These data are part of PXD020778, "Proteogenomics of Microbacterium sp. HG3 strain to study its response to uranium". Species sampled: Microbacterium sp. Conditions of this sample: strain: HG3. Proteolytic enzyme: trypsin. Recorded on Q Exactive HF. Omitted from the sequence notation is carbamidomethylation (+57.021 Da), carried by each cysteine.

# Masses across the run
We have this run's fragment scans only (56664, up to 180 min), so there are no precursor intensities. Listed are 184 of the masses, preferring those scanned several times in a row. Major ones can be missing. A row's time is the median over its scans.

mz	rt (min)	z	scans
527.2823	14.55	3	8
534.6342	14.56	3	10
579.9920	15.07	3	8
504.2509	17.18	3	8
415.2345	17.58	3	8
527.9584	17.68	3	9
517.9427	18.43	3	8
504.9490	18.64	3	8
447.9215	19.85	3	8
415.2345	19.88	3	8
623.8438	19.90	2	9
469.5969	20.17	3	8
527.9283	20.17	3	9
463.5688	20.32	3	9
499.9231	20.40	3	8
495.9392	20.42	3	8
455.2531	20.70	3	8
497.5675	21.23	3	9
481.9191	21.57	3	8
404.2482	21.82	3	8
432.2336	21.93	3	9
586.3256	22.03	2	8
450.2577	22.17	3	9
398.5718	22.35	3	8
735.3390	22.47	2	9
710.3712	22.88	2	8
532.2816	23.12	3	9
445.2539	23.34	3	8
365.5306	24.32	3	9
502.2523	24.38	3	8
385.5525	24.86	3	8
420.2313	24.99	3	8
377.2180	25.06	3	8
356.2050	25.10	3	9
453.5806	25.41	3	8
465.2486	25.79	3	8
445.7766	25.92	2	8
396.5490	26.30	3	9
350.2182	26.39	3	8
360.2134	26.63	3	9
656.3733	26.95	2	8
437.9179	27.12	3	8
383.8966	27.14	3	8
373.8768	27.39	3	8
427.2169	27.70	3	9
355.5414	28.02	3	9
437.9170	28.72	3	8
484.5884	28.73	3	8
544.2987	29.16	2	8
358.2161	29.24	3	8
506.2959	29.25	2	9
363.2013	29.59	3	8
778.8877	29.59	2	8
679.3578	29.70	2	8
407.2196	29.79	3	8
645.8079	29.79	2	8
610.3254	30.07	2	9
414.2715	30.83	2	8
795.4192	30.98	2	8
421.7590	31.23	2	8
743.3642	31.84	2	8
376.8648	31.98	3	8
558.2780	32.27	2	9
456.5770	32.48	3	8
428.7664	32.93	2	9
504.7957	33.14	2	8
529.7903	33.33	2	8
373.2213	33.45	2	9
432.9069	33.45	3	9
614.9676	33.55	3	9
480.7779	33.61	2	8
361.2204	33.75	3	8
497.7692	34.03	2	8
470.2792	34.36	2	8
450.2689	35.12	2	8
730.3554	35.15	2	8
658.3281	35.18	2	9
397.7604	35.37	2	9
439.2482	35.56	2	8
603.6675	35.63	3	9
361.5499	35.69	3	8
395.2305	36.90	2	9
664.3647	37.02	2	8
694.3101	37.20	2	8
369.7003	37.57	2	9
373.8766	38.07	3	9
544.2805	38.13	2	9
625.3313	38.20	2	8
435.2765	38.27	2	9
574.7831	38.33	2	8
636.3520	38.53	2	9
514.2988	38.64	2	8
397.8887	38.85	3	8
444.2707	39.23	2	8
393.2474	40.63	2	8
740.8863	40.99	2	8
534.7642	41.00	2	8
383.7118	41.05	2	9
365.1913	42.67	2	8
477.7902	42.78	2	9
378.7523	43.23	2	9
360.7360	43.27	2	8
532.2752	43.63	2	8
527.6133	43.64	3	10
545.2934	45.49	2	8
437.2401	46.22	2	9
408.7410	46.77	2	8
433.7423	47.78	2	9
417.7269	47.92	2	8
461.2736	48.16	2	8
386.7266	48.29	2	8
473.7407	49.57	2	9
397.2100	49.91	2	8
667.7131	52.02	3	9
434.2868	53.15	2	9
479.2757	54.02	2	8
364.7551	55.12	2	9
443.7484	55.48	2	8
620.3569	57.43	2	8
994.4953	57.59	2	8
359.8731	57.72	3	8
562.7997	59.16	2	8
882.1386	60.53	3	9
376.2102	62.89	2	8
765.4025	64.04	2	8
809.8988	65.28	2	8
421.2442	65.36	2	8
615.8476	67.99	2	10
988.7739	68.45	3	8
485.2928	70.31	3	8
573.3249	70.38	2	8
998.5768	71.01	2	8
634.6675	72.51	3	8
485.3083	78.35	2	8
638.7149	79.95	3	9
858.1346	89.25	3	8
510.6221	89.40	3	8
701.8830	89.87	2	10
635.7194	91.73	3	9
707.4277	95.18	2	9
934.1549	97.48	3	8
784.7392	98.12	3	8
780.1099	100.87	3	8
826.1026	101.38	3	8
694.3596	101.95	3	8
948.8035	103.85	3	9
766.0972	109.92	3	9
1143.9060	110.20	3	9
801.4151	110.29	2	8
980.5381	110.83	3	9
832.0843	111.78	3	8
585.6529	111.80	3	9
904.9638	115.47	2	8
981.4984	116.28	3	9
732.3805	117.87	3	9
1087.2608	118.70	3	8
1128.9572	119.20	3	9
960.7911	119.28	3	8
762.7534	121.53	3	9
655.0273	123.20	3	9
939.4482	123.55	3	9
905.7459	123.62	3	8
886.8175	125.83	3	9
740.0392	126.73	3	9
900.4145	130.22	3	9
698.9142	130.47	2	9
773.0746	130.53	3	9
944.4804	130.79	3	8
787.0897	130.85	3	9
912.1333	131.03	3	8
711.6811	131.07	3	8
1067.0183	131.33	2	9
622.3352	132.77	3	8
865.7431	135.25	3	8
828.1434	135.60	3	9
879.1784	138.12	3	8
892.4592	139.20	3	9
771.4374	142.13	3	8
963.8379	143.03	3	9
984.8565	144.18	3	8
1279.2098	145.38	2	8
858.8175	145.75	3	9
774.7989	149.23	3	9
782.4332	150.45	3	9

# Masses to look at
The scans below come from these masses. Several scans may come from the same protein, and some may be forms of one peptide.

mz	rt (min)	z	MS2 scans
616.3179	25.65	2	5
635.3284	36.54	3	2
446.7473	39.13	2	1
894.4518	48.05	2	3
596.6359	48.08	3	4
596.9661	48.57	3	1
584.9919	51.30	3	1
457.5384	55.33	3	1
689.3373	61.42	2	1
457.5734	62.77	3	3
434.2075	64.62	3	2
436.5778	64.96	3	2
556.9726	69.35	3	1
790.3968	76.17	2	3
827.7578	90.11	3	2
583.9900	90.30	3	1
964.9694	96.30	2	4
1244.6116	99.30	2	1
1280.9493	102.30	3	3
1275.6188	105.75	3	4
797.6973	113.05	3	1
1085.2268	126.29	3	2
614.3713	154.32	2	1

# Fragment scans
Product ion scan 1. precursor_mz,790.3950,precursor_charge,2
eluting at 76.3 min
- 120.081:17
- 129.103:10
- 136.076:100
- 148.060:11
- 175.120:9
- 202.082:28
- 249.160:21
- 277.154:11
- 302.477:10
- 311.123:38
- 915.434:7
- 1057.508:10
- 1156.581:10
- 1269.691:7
Assigned peaks:
- 136.076: imm Y
- 148.060: y1
- 202.082: b2
- 249.160: internal LY-CO
- 277.154: internal LY
- 311.123: y2
- 915.434: b8
- 1057.508: b10
- 1156.581: b11
Peptide: SNIDDEKIAAVLYE
Probability: 90%

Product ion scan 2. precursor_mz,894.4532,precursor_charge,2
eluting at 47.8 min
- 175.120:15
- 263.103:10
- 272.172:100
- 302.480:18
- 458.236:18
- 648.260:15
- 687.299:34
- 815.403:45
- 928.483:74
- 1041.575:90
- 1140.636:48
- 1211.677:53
Assigned peaks:
- 175.120: y1
- 263.103: b2
- 272.172: y2
- 458.236: y4
- 648.260: b6
- 687.299: y6
- 815.403: y7
- 928.483: y8
- 1041.575: y9
- 1140.636: y10
- 1211.677: y11
Peptide: FDENAAVILKNDGEPR
Probability: 99%

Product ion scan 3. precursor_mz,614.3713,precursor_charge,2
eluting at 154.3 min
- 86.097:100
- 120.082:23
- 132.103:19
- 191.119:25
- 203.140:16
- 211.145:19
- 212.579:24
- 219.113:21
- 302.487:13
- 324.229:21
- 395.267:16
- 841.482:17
Assigned peaks:
- 86.097: imm L/I
- 120.082: imm F
- 132.103: y1
- 191.119: a2
- 203.140: y2
- 211.145: internal PL
- 219.113: b2
- 324.229: internal PLL
- 395.267: internal PLLA
- 841.482: b8
Peptide: AFAELVPLLAAL
Probability: 90%

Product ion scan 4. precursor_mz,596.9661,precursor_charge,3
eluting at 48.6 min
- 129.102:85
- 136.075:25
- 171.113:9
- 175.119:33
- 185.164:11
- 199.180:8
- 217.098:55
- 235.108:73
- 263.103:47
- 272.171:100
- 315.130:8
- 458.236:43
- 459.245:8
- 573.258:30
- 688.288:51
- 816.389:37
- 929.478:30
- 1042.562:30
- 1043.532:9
Compared with scan 2, this peptide measures about 0.98 Da heavier. Recurring here: that scan's b2, y1, y2 and y4. Moved by the same mass: that scan's y6 to 688.288, y7 to 816.389, y9 to 1042.562.
Assigned peaks:
- 171.113: internal AV
- 175.119: y1
- 235.108: a2
- 263.103: b2
- 272.171: y2
- 315.130: internal ENA
- 458.236: y4
- 573.258: y5
- 688.288: y6
- 816.389: y7
- 1042.562: y9
Peptide: FDENAAVILKN(deam)DGEPR
Probability: 99%

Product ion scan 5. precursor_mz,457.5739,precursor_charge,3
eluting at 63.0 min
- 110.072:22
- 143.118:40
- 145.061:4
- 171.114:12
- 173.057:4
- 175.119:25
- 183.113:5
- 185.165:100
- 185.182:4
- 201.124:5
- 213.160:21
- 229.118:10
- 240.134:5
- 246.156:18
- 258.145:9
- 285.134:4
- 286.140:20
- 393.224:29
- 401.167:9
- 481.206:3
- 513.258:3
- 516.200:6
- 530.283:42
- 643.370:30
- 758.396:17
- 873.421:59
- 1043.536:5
Assigned peaks:
- 110.072: imm H
- 143.118: internal GI-CO
- 145.061: internal DG-CO
- 171.114: internal GI
- 173.057: internal DG
- 175.119: y1
- 185.165: a2
- 201.124: internal LD-CO
- 213.160: b2
- 229.118: internal LD
- 246.156: y2
- 285.134: internal HF
- 286.140: internal LDG
- 393.224: y3
- 401.167: internal DGID
- 481.206: internal DDIH
- 513.258: y4-NH3
- 530.283: y4
- 643.370: y5
- 758.396: y6
- 873.421: y7
- 1043.536: y9
Peptide: VLDGIDDIHFAR
Probability: 99%

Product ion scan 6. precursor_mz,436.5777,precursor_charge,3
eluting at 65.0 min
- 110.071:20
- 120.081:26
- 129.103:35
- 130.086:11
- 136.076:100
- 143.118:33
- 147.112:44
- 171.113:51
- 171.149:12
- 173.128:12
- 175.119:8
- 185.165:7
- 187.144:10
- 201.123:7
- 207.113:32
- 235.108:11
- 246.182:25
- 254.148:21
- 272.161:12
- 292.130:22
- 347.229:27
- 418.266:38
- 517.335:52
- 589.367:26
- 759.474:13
Assigned peaks:
- 129.103: y1-H2O
- 130.086: y1-NH3
- 136.076: imm Y
- 143.118: internal GL-CO
- 147.112: y1
- 171.113: internal GL
- 201.123: y4-NH3++
- 207.113: a2
- 235.108: b2
- 246.182: y2
- 254.148: internal VAT-H2O
- 272.161: internal VAT
- 292.130: b3
- 347.229: y3
- 418.266: y4
- 517.335: y5
Peptide: YAGLGDTIVATVK
Probability: 99%

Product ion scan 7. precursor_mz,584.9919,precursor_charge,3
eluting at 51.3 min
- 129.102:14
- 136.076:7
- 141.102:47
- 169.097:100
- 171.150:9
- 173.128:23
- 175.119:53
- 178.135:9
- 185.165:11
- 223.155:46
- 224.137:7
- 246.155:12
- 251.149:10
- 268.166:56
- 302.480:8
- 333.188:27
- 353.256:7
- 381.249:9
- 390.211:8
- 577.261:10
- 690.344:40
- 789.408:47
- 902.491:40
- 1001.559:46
Assigned peaks: no ion series assigned
Peptide: unidentified

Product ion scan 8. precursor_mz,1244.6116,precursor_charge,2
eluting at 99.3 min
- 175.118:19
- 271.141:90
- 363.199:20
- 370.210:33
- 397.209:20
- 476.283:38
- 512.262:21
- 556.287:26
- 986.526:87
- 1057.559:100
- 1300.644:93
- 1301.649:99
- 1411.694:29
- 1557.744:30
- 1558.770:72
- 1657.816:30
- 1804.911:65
Assigned peaks:
- 175.118: y1
- 271.141: b3
- 363.199: y3
- 370.210: b4
- 397.209: internal DAPL
- 476.283: y4
- 556.287: b5
- 986.526: y10
- 1057.559: y11
- 1300.644: y14
- 1301.649: y14 M+1
- 1411.694: y15-NH3
- 1557.744: y16
Peptide: AAQVWEFVEQGADAPLAGGDLSTR
Probability: 90%

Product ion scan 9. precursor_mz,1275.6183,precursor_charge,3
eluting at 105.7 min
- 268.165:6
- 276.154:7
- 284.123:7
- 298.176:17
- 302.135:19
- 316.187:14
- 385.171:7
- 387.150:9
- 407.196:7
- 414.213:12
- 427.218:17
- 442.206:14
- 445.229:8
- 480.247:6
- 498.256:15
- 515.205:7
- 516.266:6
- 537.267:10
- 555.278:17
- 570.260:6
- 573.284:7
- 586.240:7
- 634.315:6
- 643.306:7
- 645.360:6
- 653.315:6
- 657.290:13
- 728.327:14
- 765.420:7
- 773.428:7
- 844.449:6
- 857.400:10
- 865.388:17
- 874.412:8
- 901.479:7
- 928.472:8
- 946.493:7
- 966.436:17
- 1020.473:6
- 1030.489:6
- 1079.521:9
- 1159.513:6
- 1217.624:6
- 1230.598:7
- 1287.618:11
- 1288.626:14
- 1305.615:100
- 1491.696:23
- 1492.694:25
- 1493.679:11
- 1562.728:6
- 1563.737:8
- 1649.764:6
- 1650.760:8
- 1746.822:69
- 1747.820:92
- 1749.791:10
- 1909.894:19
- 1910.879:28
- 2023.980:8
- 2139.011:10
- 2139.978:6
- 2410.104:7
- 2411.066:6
Assigned peaks:
- 268.165: internal GPL
- 276.154: y2
- 284.123: internal TEA-H2O
- 298.176: b3-H2O
- 302.135: internal TEA
- 316.187: b3
- 387.150: internal GDVD
- 407.196: y3
- 427.218: b4-H2O
- 442.206: internal PSAW
- 445.229: b4
- 498.256: b5-H2O
- 516.266: b5
- 555.278: b6-H2O
- 570.260: y4
- 573.284: b6
- 645.360: internal PLYTGL
- 653.315: y11++
- 657.290: y5
- 728.327: y6
- 765.420: b8-H2O
- 865.388: y7
- 928.472: b9-H2O
- 946.493: b9
- 966.436: y8
- 1079.521: y9
- 1287.618: y11-H2O
- 1288.626: y11-H2O M+1
- 1305.615: y11
- 1491.696: y12
- 1492.694: y12 M+1
- 1562.728: y13
- 1563.737: y13 M+1
- 1649.764: y14
- 1650.760: y14 M+1
- 1746.822: y15
- 1747.820: y15 M+1
- 1909.894: y16
Peptide: TLTEAGPLYTGLAQGDVDIYPSAWPELTHASYMEK
Probability: 99%

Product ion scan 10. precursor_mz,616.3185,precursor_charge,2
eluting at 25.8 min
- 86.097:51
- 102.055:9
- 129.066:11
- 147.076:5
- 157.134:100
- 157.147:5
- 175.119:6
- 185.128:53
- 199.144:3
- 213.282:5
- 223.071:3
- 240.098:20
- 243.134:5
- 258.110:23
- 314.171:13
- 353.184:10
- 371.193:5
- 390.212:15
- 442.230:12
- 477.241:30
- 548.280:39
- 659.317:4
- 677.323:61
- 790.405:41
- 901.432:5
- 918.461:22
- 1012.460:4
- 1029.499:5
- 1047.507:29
Assigned peaks:
- 86.097: imm L/I
- 102.055: imm E
- 157.134: a2
- 175.119: y1
- 185.128: b2
- 240.098: internal EQ-H2O
- 243.134: internal IE
- 258.110: internal EQ
- 314.171: b3
- 353.184: internal IEQ-H2O
- 371.193: internal IEQ
- 390.212: y4
- 442.230: b4
- 477.241: y5
- 548.280: y6
- 659.317: y7-H2O
- 677.323: y7
- 790.405: y8
- 901.432: y9-NH3
- 918.461: y9
- 1029.499: y10-H2O
- 1047.507: y10
Peptide: AIEQLEASGTGR
Probability: 99%

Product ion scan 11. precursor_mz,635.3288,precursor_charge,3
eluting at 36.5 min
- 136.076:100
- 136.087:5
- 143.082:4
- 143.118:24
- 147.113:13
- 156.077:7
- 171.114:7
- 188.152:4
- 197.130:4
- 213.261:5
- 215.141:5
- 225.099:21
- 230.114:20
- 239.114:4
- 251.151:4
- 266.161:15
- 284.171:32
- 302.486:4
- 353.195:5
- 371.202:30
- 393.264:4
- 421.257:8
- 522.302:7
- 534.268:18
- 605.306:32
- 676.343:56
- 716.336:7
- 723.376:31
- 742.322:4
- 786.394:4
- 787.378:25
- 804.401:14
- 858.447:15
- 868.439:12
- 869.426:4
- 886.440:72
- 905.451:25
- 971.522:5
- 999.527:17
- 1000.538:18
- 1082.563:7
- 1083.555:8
Assigned peaks:
- 136.076: imm Y
- 143.082: internal AA
- 143.118: a2
- 147.113: y1
- 171.114: b2
- 197.130: internal LT-H2O
- 215.141: internal LT
- 225.099: internal SH
- 230.114: internal TQ
- 239.114: internal HT
- 251.151: internal LH
- 266.161: y2-H2O
- 284.171: y2
- 353.195: y3-H2O
- 371.202: y3
- 393.264: a4
- 421.257: b4
- 522.302: b5
- 534.268: y4
- 605.306: y5
- 676.343: y6
- 723.376: b8
- 786.394: y7-H2O
- 787.378: y7-NH3
- 804.401: y7
- 858.447: a9
- 868.439: b9-H2O
- 886.440: b9
- 905.451: y8
- 999.527: b10
- 1000.538: b10 M+1
- 1082.563: b11-H2O
Peptide: GILHTSGGYLTQAAYSHK
Probability: 99%

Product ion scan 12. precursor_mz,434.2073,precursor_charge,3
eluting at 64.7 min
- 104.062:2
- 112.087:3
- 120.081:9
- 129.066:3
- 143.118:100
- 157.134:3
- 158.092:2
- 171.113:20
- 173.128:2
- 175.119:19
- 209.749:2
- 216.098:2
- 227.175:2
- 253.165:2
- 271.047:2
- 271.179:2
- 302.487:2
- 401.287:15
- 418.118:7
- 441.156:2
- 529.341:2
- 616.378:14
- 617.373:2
Assigned peaks: no ion series assigned
Peptide: no peptide assigned

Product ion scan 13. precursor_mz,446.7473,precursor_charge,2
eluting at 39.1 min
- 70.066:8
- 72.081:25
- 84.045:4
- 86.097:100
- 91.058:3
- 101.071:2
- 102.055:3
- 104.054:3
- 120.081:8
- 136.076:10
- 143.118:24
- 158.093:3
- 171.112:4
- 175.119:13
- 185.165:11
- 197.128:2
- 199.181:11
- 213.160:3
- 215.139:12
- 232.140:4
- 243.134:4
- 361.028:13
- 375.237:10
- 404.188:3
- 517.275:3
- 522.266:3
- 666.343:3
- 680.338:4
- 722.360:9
Assigned peaks:
- 72.081: imm V
- 86.097: imm L/I
- 136.076: imm Y
- 143.118: internal LG-CO
- 158.093: y1-NH3
- 171.112: internal LG
- 175.119: y1
- 185.165: a2
- 213.160: b2
- 232.140: y2
- 404.188: y4
- 517.275: y5
- 680.338: y6
Peptide: VLYLGDGR
Probability: 99%

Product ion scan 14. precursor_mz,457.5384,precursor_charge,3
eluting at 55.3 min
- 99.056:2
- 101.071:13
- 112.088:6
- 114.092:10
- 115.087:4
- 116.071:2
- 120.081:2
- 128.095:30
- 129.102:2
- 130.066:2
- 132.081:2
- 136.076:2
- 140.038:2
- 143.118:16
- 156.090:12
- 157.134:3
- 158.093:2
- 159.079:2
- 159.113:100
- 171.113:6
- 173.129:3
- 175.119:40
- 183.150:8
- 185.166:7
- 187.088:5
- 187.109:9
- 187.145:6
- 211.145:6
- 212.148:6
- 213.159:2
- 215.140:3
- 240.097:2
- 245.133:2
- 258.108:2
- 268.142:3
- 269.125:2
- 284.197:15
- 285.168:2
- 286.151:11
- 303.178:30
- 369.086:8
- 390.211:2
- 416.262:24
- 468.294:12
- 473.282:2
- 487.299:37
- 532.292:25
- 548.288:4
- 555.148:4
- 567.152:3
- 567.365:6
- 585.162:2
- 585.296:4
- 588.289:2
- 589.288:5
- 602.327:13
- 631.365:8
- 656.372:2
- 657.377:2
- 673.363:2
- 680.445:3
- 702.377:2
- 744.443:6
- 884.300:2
Assigned peaks: no ion series assigned
Peptide: none found

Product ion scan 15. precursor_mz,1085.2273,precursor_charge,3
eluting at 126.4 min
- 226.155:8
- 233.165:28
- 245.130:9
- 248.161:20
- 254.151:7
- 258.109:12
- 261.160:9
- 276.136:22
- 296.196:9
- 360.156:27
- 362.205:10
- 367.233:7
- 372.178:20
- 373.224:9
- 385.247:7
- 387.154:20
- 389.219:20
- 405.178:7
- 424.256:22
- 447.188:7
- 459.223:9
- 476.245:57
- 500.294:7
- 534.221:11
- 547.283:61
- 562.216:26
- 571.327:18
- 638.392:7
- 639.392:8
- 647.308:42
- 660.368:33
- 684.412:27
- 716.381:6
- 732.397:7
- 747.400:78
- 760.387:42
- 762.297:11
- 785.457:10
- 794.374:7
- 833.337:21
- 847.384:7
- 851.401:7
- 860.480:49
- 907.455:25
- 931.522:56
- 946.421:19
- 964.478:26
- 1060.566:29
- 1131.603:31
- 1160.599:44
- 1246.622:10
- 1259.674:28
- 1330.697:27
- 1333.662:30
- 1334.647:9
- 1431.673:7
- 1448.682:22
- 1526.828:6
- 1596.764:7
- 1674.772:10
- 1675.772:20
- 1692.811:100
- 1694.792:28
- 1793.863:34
Assigned peaks: no ion series assigned
Peptide: not identified

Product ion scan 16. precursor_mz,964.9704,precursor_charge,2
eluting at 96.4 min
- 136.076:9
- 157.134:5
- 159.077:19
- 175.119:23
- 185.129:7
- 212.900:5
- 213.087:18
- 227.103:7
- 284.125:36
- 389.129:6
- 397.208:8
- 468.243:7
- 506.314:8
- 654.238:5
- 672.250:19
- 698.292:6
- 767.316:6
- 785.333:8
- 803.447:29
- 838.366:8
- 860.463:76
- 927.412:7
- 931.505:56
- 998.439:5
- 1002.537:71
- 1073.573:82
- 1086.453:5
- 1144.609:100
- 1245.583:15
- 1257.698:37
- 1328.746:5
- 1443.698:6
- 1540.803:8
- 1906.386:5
Assigned peaks:
- 157.134: internal AL-CO
- 159.077: b2
- 175.119: y1
- 185.129: internal AL
- 213.087: internal DP
- 284.125: internal PDA
- 389.129: b4
- 397.208: internal PDAL
- 468.243: internal PDALA
- 506.314: y4
- 654.238: b7-H2O
- 672.250: b7
- 767.316: b8-H2O
- 785.333: b8
- 803.447: y7
- 838.366: b9-H2O
- 860.463: y8
- 927.412: b10
- 931.505: y9
- 998.439: b11
- 1002.537: y10
- 1073.573: y11
- 1144.609: y12
- 1257.698: y13
- 1328.746: y14
- 1540.803: y16
Peptide: SADDPDALAAAAGPAEAFLR
Probability: 99%

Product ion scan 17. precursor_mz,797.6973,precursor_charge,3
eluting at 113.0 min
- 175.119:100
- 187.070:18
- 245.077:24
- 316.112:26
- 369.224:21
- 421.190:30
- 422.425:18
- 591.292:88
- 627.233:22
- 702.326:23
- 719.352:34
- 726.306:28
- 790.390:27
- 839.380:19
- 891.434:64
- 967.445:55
Assigned peaks:
- 175.119: y1
- 187.070: internal AD
- 245.077: internal DE
- 316.112: internal ADE
- 421.190: y3
- 591.292: y5
- 627.233: b5
- 702.326: y6-NH3
- 719.352: y6
- 726.306: b6
- 790.390: y7
- 839.380: b7
- 891.434: y8
- 967.445: b8
Peptide: DGWMHVLQFADEATAQGLMDR
Probability: 99%

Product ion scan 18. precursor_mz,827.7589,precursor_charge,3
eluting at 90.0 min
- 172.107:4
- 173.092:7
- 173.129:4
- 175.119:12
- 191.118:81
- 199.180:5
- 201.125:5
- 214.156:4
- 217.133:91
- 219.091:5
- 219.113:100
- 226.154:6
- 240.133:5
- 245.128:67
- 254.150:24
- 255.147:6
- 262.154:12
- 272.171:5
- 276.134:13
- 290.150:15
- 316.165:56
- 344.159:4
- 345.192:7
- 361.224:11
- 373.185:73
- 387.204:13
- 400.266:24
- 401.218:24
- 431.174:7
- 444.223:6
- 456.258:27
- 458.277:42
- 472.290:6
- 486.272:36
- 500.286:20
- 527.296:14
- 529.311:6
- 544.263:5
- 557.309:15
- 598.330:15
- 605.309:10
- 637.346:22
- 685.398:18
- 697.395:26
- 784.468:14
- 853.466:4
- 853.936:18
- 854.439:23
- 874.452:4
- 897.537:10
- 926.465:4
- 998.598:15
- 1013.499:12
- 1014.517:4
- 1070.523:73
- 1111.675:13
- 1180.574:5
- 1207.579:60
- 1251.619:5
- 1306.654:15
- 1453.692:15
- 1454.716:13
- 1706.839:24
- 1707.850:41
Assigned peaks:
- 175.119: y1
- 191.118: a2
- 217.133: internal PF-CO
- 219.113: b2
- 240.133: internal AAP
- 245.128: internal PF
- 254.150: internal PGV
- 255.147: y2-NH3
- 262.154: a3
- 272.171: y2
- 276.134: internal FAG
- 290.150: b3
- 316.165: internal FAP
- 373.185: internal PFAG
- 387.204: b4
- 401.218: internal PGVF
- 456.258: y4
- 486.272: internal PFAGI
- 500.286: internal PGVFV
- 527.296: y5
- 598.330: y6
- 605.309: b6
- 637.346: internal PGVFVH
- 697.395: y7
- 853.936: y17++
- 854.439: y17++ M+1
- 926.465: y9
- 1013.499: y10
- 1070.523: y11
- 1207.579: y12
- 1306.654: y13
- 1706.839: y17
- 1707.850: y17 M+1
Peptide: AFAPFAGIPGVFVHGSNDVAAPSPR
Probability: 99%

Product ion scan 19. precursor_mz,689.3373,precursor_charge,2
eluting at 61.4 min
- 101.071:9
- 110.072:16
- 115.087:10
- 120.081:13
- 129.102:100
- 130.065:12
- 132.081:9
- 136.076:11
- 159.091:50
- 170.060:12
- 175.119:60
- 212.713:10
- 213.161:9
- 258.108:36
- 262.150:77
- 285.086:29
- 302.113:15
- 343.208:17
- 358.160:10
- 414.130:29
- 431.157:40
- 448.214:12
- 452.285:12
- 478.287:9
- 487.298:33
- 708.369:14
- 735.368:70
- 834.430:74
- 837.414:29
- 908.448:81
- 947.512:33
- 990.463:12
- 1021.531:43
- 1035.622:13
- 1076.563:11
Assigned peaks:
- 159.091: imm W
- 175.119: y1
- 213.161: internal IV
- 262.150: y2
- 302.113: b2
- 358.160: internal DEI
- 431.157: b3
- 448.214: y4
- 735.368: y7
- 834.430: y8
- 947.512: y9
- 1076.563: y10
Peptide: WDEIVSTVADSR
Probability: 99%
Another precursor seems to contribute: LDKLAEIFGSER, charge 2, m/z 689.37; its peaks: y6 708.369, y7 837.414, y8 908.448, y9 1021.531

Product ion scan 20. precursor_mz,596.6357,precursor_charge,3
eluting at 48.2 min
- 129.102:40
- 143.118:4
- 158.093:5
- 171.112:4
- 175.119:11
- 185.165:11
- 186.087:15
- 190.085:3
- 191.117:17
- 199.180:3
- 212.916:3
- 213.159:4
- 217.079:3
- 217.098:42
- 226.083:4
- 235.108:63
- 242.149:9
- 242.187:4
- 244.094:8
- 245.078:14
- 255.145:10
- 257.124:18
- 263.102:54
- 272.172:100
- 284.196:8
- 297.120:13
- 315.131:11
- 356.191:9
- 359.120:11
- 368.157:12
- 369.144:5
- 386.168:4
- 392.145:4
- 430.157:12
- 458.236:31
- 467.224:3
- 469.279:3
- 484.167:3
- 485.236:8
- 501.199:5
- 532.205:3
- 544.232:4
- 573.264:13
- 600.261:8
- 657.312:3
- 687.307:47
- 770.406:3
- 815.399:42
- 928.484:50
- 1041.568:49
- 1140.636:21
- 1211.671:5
The same neutral mass as scan 2, at another charge and at about the same time. Recurring here: scan 2's y2, y4, y6, y7, y8, y9, y10 and y11.
Assigned peaks:
- 143.118: internal AV-CO
- 158.093: y1-NH3
- 171.112: internal AV
- 175.119: y1
- 185.165: internal VI-CO
- 186.087: internal NA
- 213.159: internal VI
- 226.083: internal EN-H2O
- 235.108: a2
- 242.149: internal AAV
- 242.187: internal LK
- 244.094: internal EN
- 245.078: internal DE
- 255.145: y2-NH3
- 257.124: internal NAA
- 263.102: b2
- 272.172: y2
- 284.196: internal AVI
- 297.120: internal ENA-H2O
- 315.131: internal ENA
- 356.191: internal NAAV
- 359.120: internal DEN
- 386.168: internal ENAA
- 392.145: b3
- 430.157: internal DENA
- 458.236: y4
- 573.264: y5
- 687.307: y6
- 815.399: y7
- 928.484: y8
- 1041.568: y9
- 1140.636: y10
- 1211.671: y11
Peptide: FDENAAVILKNDGEPR
Probability: 99%

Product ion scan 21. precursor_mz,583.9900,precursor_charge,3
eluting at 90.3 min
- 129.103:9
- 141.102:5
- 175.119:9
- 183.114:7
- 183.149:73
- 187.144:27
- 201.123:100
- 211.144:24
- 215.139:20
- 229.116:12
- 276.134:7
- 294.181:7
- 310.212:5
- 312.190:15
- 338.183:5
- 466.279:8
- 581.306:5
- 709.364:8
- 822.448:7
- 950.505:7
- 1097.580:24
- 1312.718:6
Assigned peaks:
- 175.119: y1
- 183.149: internal LP-CO
- 187.144: internal LT-CO
- 201.123: a2
- 211.144: internal LP
- 215.139: internal LT
- 229.116: b2
- 276.134: internal FQ
- 294.181: internal PLT-H2O
- 312.190: internal PLT
- 338.183: y2
- 466.279: y3
- 581.306: y4
- 709.364: y5
- 822.448: y6
- 950.505: y7
- 1097.580: y8
Peptide: DLPLTIFQIQDKYR
Probability: 99%

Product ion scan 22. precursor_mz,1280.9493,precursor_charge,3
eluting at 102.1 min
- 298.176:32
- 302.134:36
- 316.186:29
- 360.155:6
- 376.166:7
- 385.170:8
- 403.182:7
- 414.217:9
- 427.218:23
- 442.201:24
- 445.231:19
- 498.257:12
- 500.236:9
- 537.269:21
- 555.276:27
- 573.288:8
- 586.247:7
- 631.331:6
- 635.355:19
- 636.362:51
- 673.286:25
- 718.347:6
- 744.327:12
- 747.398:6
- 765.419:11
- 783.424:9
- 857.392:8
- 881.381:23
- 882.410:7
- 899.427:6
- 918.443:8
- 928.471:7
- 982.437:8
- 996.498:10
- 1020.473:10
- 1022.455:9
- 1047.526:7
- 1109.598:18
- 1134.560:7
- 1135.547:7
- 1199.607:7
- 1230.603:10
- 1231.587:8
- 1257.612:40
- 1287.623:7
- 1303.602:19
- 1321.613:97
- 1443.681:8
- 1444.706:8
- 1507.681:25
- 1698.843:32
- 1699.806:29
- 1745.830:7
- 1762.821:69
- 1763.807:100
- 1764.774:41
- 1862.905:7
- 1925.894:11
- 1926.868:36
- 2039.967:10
Compared with scan 9, the neutral mass is about 15.99 Da heavier. The peaks in common include scan 9's b3, b4 and b6. Shifted by that mass: that scan's y4 to 586.247, y5 to 673.286, y6 to 744.327, y7 to 881.381, y8 to 982.437.
Assigned peaks:
- 298.176: b3-H2O
- 302.134: internal TEA
- 316.186: b3
- 427.218: b4-H2O
- 445.231: b4
- 498.257: b5-H2O
- 555.276: b6-H2O
- 573.288: b6
- 586.247: y4
- 673.286: y5
- 744.327: y6
- 765.419: b8-H2O
- 783.424: b8
- 881.381: y7
- 928.471: b9-H2O
- 982.437: y8
- 1047.526: b10
- 1199.607: b12-H2O
- 1257.612: y11-CH4SO
- 1303.602: y11-H2O
- 1321.613: y11
- 1443.681: y12-CH4SO
- 1507.681: y12
- 1762.821: y15
- 1925.894: y16
Peptide: TLTEAGPLYTGLAQGDVDIYPSAWPELTHASYM(ox)EK
Probability: 90%

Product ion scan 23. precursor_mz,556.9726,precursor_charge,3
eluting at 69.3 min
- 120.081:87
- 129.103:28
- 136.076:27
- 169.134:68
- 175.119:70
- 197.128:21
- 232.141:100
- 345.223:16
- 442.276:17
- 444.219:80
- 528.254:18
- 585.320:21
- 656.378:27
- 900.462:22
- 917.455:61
Assigned peaks:
- 120.081: imm F
- 175.119: y1
- 232.141: y2
- 444.219: y4
- 528.254: b5
- 656.378: y6
- 900.462: b9
Peptide: AAHFTSTIALVLPDGR
Probability: 90%

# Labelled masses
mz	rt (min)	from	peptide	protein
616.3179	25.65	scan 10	AIEQLEASGTGR	-
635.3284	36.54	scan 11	GILHTSGGYLTQAAYSHK	-
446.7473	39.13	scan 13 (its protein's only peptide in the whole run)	VLYLGDGR	ABC transporter ATP-binding protein (A0ACD4B812) (rests on one peptide)
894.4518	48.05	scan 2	FDENAAVILKNDGEPR	rplN
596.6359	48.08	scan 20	FDENAAVILKNDGEPR	rplN
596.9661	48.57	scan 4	FDENAAVILKN(deam)DGEPR	rplN
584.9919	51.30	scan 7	unassigned	-
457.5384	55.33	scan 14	unassigned	-
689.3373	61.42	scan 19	WDEIVSTVADSR	-
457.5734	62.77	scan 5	VLDGIDDIHFAR	-
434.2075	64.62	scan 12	unassigned	-
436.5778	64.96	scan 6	YAGLGDTIVATVK	rplN
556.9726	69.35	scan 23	AAHFTSTIALVLPDGR	dITP/XTP pyrophosphatase (A0A4Y4B7Q9)
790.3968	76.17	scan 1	SNIDDEKIAAVLYE	-
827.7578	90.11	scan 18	AFAPFAGIPGVFVHGSNDVAAPSPR	-
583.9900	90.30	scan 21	DLPLTIFQIQDKYR	-
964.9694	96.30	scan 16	SADDPDALAAAAGPAEAFLR	-
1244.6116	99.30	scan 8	AAQVWEFVEQGADAPLAGGDLSTR	-
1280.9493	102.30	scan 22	TLTEAGPLYTGLAQGDVDIYPSAWPELTHASYM(ox)EK	-
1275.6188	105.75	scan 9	TLTEAGPLYTGLAQGDVDIYPSAWPELTHASYMEK	-
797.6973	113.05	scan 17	DGWMHVLQFADEATAQGLMDR	-
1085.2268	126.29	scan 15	unassigned	-
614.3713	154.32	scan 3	AFAELVPLLAAL	dITP/XTP pyrophosphatase (A0A4Y4B7Q9)

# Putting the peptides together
- Scans 2, 4, 6 and 20: 2 peptides of 50S ribosomal protein L14 (rplN, A0ACD4B3V3, Microbacterium maritypicum). These scans cover residues 32-44 and 79-94 of its 122 residues.
- Scans 3 and 23: 2 peptides of dITP/XTP pyrophosphatase (MLI01_11790, A0A4Y4B7Q9, Microbacterium maritypicum). These scans cover residues 113-128 and 186-197 of its 197 residues.